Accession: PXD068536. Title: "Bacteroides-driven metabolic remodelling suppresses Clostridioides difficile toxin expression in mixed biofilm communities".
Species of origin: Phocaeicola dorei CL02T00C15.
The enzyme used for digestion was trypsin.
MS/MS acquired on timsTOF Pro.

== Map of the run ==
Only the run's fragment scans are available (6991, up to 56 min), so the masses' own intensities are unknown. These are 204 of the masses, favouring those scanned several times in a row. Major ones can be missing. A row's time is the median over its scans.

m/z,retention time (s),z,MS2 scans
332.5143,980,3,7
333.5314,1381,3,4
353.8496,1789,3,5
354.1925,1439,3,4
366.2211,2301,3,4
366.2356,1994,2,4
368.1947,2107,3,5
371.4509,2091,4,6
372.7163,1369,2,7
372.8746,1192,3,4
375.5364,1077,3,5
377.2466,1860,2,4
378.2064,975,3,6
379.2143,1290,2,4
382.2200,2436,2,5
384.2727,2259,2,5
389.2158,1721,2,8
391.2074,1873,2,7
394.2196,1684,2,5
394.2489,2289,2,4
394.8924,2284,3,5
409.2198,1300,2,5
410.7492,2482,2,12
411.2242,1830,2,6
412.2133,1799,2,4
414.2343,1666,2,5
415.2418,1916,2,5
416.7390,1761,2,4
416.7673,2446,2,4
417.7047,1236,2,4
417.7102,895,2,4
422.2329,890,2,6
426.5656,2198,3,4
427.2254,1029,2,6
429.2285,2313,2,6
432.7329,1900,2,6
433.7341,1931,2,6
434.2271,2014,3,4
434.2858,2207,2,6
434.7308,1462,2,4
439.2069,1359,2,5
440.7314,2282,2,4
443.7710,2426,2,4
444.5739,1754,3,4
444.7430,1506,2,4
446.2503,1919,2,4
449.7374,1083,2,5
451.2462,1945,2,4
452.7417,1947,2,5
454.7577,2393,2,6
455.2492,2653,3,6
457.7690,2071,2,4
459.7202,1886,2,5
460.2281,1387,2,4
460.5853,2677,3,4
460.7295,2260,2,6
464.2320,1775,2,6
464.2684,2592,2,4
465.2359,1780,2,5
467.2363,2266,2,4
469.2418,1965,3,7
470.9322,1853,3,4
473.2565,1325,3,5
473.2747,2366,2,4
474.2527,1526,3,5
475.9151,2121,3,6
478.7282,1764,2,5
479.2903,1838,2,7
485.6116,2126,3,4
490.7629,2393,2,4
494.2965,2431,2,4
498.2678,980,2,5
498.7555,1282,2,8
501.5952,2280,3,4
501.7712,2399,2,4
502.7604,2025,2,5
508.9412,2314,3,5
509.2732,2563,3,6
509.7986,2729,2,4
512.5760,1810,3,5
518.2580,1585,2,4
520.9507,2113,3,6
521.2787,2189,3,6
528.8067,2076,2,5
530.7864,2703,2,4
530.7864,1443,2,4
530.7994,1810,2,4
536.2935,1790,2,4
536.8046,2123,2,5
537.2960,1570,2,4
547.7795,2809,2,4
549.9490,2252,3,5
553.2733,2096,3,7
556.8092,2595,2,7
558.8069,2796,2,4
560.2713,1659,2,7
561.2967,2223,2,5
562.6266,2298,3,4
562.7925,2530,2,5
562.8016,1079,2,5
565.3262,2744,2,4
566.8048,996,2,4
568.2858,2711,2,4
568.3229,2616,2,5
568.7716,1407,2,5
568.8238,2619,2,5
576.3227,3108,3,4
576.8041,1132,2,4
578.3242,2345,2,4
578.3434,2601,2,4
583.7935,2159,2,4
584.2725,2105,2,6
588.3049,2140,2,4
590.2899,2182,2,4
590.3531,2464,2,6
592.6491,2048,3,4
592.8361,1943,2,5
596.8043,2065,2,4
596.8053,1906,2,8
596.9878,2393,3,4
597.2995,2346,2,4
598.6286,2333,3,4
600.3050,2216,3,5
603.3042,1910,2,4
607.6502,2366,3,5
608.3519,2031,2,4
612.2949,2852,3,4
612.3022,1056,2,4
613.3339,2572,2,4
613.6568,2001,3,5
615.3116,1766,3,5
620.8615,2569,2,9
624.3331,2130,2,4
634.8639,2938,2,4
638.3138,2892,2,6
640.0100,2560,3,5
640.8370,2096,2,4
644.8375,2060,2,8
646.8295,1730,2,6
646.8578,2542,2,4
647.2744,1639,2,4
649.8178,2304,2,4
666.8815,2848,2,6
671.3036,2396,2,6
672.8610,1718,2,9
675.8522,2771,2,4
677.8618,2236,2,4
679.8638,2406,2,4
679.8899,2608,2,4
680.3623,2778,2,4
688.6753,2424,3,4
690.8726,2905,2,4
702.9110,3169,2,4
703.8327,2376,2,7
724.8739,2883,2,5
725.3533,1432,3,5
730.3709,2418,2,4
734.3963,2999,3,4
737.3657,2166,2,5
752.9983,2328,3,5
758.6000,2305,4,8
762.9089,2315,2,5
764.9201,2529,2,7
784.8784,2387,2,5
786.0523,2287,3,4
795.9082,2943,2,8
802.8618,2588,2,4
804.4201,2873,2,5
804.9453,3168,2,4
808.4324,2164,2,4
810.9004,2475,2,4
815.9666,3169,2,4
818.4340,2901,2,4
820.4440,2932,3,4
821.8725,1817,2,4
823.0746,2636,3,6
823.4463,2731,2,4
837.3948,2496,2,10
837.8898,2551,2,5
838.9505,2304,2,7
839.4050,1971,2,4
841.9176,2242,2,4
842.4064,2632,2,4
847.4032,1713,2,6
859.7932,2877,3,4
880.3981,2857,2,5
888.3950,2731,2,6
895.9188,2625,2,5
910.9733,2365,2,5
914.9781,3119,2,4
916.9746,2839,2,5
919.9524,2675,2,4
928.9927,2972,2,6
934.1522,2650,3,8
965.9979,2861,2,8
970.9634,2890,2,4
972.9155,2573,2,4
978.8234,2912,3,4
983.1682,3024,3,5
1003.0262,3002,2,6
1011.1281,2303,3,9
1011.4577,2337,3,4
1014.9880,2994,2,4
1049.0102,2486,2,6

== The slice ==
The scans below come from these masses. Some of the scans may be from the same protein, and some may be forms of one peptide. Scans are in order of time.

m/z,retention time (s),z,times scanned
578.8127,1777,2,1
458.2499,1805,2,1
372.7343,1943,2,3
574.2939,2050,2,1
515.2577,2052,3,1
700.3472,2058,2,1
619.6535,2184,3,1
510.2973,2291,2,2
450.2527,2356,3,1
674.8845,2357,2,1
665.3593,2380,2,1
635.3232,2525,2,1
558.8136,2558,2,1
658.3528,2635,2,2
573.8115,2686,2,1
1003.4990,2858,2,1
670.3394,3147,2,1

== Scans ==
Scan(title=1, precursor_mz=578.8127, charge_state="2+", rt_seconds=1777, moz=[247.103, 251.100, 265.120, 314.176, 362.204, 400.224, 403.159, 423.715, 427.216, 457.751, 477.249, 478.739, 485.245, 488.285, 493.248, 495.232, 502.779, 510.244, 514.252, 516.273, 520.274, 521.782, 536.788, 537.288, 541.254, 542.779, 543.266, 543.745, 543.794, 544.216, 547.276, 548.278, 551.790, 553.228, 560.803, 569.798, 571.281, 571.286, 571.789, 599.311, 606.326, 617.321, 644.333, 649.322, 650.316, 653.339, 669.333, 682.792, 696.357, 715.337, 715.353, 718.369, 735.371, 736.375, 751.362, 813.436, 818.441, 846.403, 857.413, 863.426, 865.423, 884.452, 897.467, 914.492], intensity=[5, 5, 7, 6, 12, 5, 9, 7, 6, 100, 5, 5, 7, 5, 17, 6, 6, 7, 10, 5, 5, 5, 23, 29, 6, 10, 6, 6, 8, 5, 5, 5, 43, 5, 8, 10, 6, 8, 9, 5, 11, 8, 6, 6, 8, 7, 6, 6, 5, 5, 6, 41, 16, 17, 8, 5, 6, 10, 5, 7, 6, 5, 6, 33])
Assignments: 457.751 is y8++, 718.369 is y6, 914.492 is y8, 569.798 is precursor-H2O++, 617.321 is y5, 427.216 is int(EPVT), 897.467 is y8-NH3, 669.333 is b6, 400.224 is y7-H2O++, 599.311 is y5-H2O, 488.285 is y4
Peptide: LEPVTEINNK
Confidence: 90%
Source protein: alpha-L-fucosidase (QNN11_22620, A0AA95KNX1)

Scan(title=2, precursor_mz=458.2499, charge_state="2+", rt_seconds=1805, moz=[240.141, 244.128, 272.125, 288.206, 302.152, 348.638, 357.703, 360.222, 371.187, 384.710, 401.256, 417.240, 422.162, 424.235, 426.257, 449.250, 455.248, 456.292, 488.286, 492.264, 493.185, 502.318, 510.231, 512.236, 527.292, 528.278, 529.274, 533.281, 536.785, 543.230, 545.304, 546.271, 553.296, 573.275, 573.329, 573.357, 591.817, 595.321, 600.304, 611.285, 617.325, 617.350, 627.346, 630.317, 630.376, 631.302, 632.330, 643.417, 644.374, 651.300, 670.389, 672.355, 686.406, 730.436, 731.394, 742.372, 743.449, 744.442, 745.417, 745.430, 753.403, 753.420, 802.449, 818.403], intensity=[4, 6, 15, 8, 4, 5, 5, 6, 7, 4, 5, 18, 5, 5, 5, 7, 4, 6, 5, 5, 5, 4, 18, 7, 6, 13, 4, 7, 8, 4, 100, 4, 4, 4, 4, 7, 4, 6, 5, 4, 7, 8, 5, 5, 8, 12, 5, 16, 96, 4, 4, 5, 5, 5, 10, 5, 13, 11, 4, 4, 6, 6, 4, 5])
Assignments: 545.304 is y4, 644.374 is y5, 417.240 is y3, 272.125 is b3, 528.278 is y4-NH3, 743.449 is y6, 288.206 is y2, 371.187 is b4, 449.250 is precursor-H2O++, 527.292 is y4-H2O, 244.128 is a3, 627.346 is y5-NH3
Peptide: GDVVQELR
Confidence: 99%
Source protein: alpha-L-fucosidase (QNN11_22620, A0AA95KNX1)

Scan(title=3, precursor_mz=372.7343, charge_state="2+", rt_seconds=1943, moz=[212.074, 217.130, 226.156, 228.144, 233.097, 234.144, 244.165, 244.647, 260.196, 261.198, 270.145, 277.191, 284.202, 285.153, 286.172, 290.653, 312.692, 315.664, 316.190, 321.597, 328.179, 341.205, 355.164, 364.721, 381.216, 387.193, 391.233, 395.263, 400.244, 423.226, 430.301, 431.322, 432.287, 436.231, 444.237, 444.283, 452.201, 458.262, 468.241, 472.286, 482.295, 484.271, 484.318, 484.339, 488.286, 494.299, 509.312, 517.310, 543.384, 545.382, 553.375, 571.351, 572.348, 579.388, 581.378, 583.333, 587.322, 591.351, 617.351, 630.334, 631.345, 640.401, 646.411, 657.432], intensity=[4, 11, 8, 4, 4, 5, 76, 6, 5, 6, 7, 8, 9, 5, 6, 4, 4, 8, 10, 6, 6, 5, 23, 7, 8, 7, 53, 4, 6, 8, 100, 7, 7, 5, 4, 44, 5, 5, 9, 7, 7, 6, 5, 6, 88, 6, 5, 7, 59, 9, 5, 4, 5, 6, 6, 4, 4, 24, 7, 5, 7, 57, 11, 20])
Assignments: 430.301 is y4, 543.384 is y5, 640.401 is y6-NH3, 355.164 is b4-NH3, 657.432 is y6, 468.241 is b5-NH3, 260.196 is y2
Peptide: SNIGLLK
Confidence: 95%
Source protein: Riboflavin synthase (CE91St7_31670, A0A076J343)

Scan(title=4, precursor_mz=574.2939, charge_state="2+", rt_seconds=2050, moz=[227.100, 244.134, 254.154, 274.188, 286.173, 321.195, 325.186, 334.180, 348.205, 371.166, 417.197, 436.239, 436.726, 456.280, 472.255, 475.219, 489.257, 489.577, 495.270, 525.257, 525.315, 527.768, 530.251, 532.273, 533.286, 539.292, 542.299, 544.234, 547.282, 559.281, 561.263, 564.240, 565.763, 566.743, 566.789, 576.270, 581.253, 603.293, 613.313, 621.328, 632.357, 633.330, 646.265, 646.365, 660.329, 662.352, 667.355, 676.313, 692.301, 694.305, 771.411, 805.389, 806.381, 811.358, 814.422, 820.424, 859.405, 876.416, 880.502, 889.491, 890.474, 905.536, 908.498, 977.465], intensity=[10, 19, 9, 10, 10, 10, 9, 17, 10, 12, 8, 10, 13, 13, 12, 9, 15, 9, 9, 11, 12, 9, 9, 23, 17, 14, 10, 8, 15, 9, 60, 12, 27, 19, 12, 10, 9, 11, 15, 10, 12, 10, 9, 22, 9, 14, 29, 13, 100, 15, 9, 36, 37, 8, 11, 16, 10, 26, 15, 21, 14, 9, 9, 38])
Assignments: 692.301 is y6, 561.263 is y5, 977.465 is y9, 805.389 is y7, 876.416 is y8, 456.280 is b5, 859.405 is y8-NH3, 274.188 is y2, 286.173 is int(TAI), 325.186 is b4-H2O, 530.251 is y10-NH3++, 254.154 is b3-H2O, 544.234 is y5-NH3
Peptide: AVTAIMGDDVR
Confidence: 99%
Source protein: alpha-L-fucosidase (QNN11_22620, A0AA95KNX1)

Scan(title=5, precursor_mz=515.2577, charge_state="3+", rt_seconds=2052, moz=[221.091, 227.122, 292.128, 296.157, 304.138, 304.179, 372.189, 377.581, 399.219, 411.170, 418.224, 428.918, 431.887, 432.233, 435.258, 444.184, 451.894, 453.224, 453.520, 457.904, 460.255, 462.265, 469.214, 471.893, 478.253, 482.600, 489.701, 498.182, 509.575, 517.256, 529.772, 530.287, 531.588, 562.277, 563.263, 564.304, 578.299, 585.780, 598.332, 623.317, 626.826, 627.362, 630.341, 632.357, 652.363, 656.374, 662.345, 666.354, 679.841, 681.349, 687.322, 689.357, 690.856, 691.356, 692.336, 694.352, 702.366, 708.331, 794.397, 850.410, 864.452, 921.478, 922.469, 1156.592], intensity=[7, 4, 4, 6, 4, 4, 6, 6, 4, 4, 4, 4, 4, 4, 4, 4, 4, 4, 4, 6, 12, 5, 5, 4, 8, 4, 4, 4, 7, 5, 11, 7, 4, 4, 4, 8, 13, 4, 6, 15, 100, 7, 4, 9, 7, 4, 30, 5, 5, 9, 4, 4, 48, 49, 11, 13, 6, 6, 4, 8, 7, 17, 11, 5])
Assignments: 626.826 is y12++, 691.356 is y14++ iso1, 690.856 is y14++, 662.345 is y13++, 921.478 is y9, 623.317 is y5, 578.299 is y11++, 694.352 is y6, 460.255 is y4, 529.772 is y10++, 864.452 is y8, 221.091 is b2, 562.277 is b12-H2O++, 292.128 is b3
Peptide: YGAPPHGGLAYGLDR
Confidence: 99%
Source protein: Aspartate--tRNA ligase (aspS, A0A076ITE8)

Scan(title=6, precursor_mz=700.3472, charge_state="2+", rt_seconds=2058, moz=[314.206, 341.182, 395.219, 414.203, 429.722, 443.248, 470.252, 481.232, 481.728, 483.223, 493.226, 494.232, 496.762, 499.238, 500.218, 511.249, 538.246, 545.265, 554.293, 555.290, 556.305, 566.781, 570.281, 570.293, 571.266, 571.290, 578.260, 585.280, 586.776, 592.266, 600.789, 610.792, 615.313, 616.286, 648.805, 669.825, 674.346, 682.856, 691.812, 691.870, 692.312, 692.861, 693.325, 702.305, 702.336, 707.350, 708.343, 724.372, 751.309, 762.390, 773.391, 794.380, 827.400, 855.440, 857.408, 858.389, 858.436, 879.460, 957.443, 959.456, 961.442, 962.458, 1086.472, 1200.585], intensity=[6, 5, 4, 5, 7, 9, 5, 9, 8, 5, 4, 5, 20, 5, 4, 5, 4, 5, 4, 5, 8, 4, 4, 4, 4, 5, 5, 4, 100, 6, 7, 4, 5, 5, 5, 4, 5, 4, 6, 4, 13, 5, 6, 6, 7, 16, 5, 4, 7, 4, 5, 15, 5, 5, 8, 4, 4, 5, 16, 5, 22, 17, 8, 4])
Assignments: 707.350 is y6, 957.443 is y8, 794.380 is y7, 443.248 is b4, 1086.472 is y9, 314.206 is b3
Peptide: TVLEYSPSQGYR
Confidence: 90%
Source protein: Pyridoxal phosphate-dependent aminotransferase (FSA04_07805, A0A5C6KRP4)

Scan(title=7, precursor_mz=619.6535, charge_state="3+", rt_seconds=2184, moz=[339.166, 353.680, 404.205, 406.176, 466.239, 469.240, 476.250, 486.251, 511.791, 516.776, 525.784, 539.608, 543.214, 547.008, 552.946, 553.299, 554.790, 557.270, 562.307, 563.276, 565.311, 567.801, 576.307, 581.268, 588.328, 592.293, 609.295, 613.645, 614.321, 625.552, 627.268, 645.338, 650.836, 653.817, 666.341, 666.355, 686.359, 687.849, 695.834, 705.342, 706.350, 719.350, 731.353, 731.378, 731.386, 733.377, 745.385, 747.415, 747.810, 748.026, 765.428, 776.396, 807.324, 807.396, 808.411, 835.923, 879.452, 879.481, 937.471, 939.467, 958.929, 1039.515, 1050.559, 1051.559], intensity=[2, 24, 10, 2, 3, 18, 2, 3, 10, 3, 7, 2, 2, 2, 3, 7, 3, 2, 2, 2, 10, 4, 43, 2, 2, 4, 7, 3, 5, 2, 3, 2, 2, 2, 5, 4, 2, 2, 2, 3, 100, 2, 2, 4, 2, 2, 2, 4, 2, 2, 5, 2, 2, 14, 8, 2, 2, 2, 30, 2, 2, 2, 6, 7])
Assignments: 706.350 is y6, 576.307 is b11++, 937.471 is b9, 353.680 is y6++, 469.240 is b9++, 807.396 is y7, 404.205 is y7++, 565.311 is b5, 1051.559 is b10 iso1, 525.784 is b10++, 609.295 is y5, 1050.559 is b10, 765.428 is b7, 747.415 is b7-H2O, 666.355 is b6, 567.801 is b11-NH3++, 466.239 is b4, 613.645 is precursor-H2O+++, 516.776 is b10-H2O++, 687.849 is y13-NH3++
Peptide: TNIHVTVGDITPGQNYK
Confidence: 99%
Source protein: Uncharacterized protein (FSA04_08580, A0A5C6L8L7)

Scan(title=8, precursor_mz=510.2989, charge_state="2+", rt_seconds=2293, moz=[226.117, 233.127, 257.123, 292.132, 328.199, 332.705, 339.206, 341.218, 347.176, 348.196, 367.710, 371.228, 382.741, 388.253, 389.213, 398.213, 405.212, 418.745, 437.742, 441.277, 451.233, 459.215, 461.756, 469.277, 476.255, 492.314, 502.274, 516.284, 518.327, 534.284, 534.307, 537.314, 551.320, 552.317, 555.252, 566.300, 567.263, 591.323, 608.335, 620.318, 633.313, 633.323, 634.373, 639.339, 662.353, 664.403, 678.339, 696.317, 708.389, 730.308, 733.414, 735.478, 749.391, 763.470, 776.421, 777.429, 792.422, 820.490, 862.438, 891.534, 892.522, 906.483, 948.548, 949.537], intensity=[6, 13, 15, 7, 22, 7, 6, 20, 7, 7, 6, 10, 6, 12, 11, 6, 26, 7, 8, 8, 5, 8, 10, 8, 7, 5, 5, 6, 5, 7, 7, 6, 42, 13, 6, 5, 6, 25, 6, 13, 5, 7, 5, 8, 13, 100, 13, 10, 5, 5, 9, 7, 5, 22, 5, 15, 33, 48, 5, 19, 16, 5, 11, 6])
Assignments: 664.403 is y5, 820.490 is y7, 551.320 is y4, 405.212 is int(LYQ), 763.470 is y6, 341.218 is int(AGVL), 891.534 is y8, 257.123 is b4, 388.253 is y3, 948.548 is y9, 371.228 is y3-NH3, 469.277 is b6, 534.284 is y4-NH3, 332.705 is y5++
Peptide: AGAGVLYQLK
Confidence: 99%
Source protein: PorT family protein (FSA04_11855, A0A5C6L5S3)

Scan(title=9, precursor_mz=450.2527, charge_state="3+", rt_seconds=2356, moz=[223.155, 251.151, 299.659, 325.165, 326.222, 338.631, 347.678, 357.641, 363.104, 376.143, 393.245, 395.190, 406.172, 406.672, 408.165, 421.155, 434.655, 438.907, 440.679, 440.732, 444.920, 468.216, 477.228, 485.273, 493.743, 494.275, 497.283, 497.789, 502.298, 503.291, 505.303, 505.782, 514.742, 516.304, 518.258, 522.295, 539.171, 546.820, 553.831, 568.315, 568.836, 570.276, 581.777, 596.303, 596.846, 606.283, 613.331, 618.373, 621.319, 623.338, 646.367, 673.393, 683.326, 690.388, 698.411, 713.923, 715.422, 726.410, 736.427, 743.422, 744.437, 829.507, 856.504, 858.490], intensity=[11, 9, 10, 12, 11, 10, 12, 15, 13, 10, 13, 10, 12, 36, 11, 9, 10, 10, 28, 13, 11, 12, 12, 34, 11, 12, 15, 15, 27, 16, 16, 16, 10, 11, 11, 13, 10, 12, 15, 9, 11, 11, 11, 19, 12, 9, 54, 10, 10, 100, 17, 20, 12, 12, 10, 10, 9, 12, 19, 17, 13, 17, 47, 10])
Assignments: 623.338 is y5, 613.331 is b5, 485.273 is b4, 736.427 is y6, 596.303 is b5-NH3, 522.295 is y4, 393.245 is y3, 726.410 is b6
Peptide: KQLDQLTEFVK
Confidence: 99%
Source protein: Aspartate--tRNA ligase (aspS, A0A076ITE8)

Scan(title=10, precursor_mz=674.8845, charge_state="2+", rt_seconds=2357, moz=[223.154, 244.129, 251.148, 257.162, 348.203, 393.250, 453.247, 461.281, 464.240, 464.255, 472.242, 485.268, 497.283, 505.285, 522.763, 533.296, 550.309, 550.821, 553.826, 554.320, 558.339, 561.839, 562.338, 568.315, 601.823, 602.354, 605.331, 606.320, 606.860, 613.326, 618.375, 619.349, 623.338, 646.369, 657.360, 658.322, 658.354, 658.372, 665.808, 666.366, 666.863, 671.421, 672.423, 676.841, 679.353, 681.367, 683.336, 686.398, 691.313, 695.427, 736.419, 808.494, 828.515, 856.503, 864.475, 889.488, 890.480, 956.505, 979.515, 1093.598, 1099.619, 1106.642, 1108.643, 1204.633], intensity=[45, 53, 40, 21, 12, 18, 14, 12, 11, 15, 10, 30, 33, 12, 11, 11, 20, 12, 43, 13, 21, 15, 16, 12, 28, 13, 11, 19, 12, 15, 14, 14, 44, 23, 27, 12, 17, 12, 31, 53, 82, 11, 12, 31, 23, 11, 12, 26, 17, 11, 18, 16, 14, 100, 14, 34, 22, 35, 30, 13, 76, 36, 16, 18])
The same neutral mass as scan 9, at another charge and at about the same time. Recurring here: scan 9's b4, b5, y3, y5 and y6.
Assignments: 666.863 is precursor-NH3++ iso1, 666.366 is precursor-NH3++, 623.338 is y5, 956.505 is b8, 485.268 is b4, 979.515 is y8, 601.823 is b10++, 257.162 is b2, 606.320 is y5-NH3, 393.250 is y3, 736.419 is y6, 613.326 is b5, 864.475 is y7, 605.331 is y5-H2O, 472.242 is int(QLTE)
Peptide: KQLDQLTEFVK
Confidence: 90%
Source protein: Aspartate--tRNA ligase (aspS, A0A076ITE8)

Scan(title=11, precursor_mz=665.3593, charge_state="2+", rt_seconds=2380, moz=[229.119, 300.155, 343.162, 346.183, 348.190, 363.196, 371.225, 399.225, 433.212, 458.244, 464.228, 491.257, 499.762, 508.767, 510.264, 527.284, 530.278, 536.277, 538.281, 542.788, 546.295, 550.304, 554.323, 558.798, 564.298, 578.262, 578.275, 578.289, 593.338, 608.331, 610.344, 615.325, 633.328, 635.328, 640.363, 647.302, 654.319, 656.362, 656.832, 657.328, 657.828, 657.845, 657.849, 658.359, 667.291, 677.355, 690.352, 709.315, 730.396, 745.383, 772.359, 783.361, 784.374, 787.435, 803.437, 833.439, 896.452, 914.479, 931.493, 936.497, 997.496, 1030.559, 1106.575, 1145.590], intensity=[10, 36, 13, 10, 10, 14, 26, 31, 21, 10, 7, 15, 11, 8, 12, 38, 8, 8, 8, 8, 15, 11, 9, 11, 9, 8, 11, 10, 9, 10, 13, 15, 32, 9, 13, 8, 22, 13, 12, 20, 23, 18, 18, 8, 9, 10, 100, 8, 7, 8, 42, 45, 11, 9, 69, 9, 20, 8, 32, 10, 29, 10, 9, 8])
Assignments: 690.352 is y8, 803.437 is y9, 527.284 is b5, 300.155 is b3, 931.493 is y10, 633.328 is y7, 399.225 is b4, 371.225 is a4, 433.212 is y5, 546.295 is y6, 615.325 is y7-H2O, 640.363 is b6, 343.162 is int(DVQ), 656.362 is precursor-H2O++, 346.183 is y4, 229.119 is int(LD), 1030.559 is y11, 564.298 is y12-H2O++, 1145.590 is y12, 914.479 is y10-NH3
Peptide: ALDVQIGSISGGGR
Confidence: 99%
Source protein: Histidine--tRNA ligase (hisS, A0AAX2R7P3)

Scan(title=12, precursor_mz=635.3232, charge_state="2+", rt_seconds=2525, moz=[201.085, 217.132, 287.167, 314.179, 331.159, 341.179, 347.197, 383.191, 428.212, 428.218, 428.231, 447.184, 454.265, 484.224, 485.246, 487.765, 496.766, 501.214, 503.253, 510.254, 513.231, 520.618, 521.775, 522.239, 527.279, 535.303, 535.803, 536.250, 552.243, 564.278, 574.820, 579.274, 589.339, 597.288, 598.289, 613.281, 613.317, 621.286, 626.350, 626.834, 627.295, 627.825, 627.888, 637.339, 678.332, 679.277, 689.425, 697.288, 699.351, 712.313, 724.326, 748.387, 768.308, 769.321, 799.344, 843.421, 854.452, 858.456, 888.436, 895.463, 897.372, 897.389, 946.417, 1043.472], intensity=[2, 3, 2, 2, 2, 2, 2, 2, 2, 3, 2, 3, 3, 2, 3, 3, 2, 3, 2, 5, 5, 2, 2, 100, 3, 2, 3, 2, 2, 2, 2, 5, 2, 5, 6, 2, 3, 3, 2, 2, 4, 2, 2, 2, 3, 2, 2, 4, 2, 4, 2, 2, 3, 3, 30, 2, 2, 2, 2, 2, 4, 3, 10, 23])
Assignments: 522.239 is y9++, 799.344 is y7, 1043.472 is y9, 946.417 is y8, 510.254 is y4, 513.231 is y9-H2O++, 597.288 is y5, 579.274 is y5-H2O, 712.313 is y6, 697.288 is int(PFSDSY), 347.197 is y3, 201.085 is int(AE)
Peptide: LLPFSDSYAEK
Confidence: 99%
Source protein: alpha-L-fucosidase (QNN11_22620, A0AA95KNX1)

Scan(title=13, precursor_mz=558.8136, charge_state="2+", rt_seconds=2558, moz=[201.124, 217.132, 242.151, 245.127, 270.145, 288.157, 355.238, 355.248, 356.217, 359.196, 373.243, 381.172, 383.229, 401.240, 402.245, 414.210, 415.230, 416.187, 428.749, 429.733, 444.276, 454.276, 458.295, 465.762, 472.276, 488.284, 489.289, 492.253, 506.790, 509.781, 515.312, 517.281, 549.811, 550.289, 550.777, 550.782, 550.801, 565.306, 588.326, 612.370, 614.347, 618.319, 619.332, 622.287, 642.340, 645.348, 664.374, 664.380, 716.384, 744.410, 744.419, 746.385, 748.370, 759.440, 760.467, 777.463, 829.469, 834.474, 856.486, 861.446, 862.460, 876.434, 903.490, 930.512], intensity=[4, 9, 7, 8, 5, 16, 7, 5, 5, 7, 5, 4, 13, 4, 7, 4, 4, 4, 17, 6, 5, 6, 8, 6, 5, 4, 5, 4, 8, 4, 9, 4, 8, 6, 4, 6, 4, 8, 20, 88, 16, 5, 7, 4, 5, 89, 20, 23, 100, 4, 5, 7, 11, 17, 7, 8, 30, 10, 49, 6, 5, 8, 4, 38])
Assignments: 716.384 is y6, 645.348 is y5, 930.512 is y8, 829.469 is y7, 588.326 is y4, 288.157 is b3, 383.229 is b4-H2O, 549.811 is precursor-H2O++, 402.245 is y3, 242.151 is int(LAG), 465.762 is y8++, 373.243 is a4, 270.145 is b3-H2O, 472.276 is b5, 201.124 is int(VT), 401.240 is b4
Peptide: SVTLAGWVQR
Confidence: 99%
Source protein: Aspartate--tRNA ligase (aspS, A0A076ITE8)

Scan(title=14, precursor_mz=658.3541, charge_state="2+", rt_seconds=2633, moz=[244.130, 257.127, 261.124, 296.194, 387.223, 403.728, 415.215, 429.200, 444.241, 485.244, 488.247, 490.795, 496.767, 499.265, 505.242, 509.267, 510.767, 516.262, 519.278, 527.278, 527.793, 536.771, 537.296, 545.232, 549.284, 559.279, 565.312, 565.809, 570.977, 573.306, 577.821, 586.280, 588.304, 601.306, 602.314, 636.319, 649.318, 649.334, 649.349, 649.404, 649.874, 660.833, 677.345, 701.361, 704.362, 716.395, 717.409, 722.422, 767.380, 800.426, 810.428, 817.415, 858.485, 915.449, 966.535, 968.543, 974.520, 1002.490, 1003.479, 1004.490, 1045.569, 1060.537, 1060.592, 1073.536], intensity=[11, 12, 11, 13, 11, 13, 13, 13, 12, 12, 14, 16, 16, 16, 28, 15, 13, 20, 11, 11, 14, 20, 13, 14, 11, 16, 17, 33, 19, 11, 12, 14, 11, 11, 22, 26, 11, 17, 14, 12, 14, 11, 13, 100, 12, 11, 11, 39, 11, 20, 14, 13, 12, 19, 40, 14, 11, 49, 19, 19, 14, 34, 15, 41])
Assignments: 701.361 is y6, 1002.490 is y9, 505.242 is y4, 800.426 is y7, 516.262 is b5, 915.449 is y8, 649.349 is precursor-H2O++, 415.215 is int(LSDV), 296.194 is b3-H2O, 549.284 is y10-H2O++
Peptide: VTLSDVPVDGWK
Confidence: 90%
Source protein: alpha-L-fucosidase (QNN11_22620, A0AA95KNX1)

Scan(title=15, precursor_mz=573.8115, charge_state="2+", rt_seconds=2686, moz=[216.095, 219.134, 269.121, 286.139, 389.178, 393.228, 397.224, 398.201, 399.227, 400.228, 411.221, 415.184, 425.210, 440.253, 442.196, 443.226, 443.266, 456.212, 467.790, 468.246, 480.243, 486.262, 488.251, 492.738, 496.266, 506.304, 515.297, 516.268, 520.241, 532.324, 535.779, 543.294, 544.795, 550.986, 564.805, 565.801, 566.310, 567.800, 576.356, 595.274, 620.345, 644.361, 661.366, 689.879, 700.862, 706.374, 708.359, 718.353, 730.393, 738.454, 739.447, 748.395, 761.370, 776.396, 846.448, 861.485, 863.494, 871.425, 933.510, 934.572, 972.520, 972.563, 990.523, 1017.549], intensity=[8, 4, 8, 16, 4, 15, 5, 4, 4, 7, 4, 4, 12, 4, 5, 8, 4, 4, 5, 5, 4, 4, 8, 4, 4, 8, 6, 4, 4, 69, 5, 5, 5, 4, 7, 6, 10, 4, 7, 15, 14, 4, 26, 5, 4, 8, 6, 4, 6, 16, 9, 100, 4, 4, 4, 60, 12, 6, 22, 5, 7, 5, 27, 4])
Assignments: 748.395 is y6, 532.324 is y4, 861.485 is y7, 990.523 is y8, 661.366 is y5, 286.139 is b3, 564.805 is precursor-H2O++, 972.520 is b9, 515.297 is y4-NH3, 730.393 is y6-H2O, 468.246 is b5-H2O, 399.227 is b4, 486.262 is b5
Peptide: GVELSEPFLR
Confidence: 99%
Source protein: Aspartate--tRNA ligase (aspS, A0A076ITE8)

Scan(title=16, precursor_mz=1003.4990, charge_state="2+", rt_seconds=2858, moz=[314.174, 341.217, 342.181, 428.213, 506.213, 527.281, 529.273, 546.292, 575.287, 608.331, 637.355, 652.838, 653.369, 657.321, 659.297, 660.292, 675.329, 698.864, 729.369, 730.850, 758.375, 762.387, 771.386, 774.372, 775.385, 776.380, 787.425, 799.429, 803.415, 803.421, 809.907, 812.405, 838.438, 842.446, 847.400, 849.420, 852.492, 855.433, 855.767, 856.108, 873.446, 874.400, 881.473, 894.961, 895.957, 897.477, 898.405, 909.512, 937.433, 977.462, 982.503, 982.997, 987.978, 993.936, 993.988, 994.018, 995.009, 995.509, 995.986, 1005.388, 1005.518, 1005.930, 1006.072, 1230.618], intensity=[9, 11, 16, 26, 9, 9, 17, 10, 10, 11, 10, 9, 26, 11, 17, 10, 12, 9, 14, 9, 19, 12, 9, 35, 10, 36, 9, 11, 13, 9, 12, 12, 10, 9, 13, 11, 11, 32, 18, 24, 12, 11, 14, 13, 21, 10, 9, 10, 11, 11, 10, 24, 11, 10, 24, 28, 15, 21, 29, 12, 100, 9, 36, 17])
Assignments: 776.380 is b7, 774.372 is y8, 855.433 is b8-H2O, 428.213 is y9-H2O++, 758.375 is b7-H2O, 1230.618 is y12, 529.273 is y5, 675.329 is b6, 873.446 is b8, 657.321 is b6-H2O, 546.292 is b5, 730.850 is y14++, 771.386 is y15-H2O++
Peptide: GFLEVETPM(+15.99)LVGSTPEGAR
Confidence: 90%
Source protein: Aspartate--tRNA ligase (aspS, A0A076ITE8)

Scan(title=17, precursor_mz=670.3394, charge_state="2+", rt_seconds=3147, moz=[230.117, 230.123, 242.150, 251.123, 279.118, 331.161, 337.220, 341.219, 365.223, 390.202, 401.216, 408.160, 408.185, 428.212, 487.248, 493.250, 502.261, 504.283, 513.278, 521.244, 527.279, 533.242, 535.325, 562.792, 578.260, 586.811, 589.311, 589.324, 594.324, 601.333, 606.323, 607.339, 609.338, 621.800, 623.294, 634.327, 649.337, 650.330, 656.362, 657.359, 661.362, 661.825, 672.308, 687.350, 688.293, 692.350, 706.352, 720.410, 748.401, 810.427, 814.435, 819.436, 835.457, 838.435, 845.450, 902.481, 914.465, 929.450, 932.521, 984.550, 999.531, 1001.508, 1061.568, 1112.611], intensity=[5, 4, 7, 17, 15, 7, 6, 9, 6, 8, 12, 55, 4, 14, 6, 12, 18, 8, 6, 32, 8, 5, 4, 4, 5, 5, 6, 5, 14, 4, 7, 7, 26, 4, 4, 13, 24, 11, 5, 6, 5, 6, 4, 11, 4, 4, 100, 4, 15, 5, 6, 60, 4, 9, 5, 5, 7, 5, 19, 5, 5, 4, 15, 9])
Assignments: 706.352 is y6, 819.436 is y7, 408.160 is b3, 521.244 is b4, 649.337 is y5, 932.521 is y8, 502.261 is y4, 251.123 is a2, 1061.568 is y9, 279.118 is b2, 634.327 is b5, 401.216 is y3, 493.250 is a4, 390.202 is int(FEI), 661.825 is precursor-NH3++
Peptide: MFEILGFTPER
Confidence: 99%
Source protein: Aspartate--tRNA ligase (aspS, A0A076ITE8)

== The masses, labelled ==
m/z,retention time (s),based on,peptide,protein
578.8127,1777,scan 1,LEPVTEINNK,alpha-L-fucosidase (A0AA95KNX1)
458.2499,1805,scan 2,GDVVQELR,alpha-L-fucosidase (A0AA95KNX1)
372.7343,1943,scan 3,SNIGLLK,Riboflavin synthase (A0A076J343)
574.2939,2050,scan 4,AVTAIMGDDVR,alpha-L-fucosidase (A0AA95KNX1)
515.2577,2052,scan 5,YGAPPHGGLAYGLDR,aspS
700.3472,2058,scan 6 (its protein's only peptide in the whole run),TVLEYSPSQGYR,Pyridoxal phosphate-dependent aminotransferase (A0A5C6KRP4) (rests on one peptide)
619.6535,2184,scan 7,TNIHVTVGDITPGQNYK,Uncharacterized protein (A0A5C6L8L7)
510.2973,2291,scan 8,AGAGVLYQLK,PorT family protein (A0A5C6L5S3)
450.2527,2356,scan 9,KQLDQLTEFVK,aspS
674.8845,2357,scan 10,KQLDQLTEFVK,aspS
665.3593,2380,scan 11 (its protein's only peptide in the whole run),ALDVQIGSISGGGR,hisS (rests on one peptide)
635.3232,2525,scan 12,LLPFSDSYAEK,alpha-L-fucosidase (A0AA95KNX1)
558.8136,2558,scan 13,SVTLAGWVQR,aspS
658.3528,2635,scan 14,VTLSDVPVDGWK,alpha-L-fucosidase (A0AA95KNX1)
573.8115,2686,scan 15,GVELSEPFLR,aspS
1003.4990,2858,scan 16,GFLEVETPM(+15.99)LVGSTPEGAR,aspS
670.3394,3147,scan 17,MFEILGFTPER,aspS

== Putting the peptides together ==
- Scans 1, 2, 4, 12 and 14: 5 peptides of alpha-L-fucosidase (QNN11_22620, A0AA95KNX1). These scans cover residues 139-146, 230-240, 443-453, 485-496 and 597-606 of its 619 residues.
- Scans 5, 9, 10, 13, 15, 16 and 17: 6 peptides of Aspartate--tRNA ligase (aspS, A0A076ITE8). These scans cover residues 18-27, 158-176, 263-272, 330-340, 497-507 and 521-535 of its 587 residues.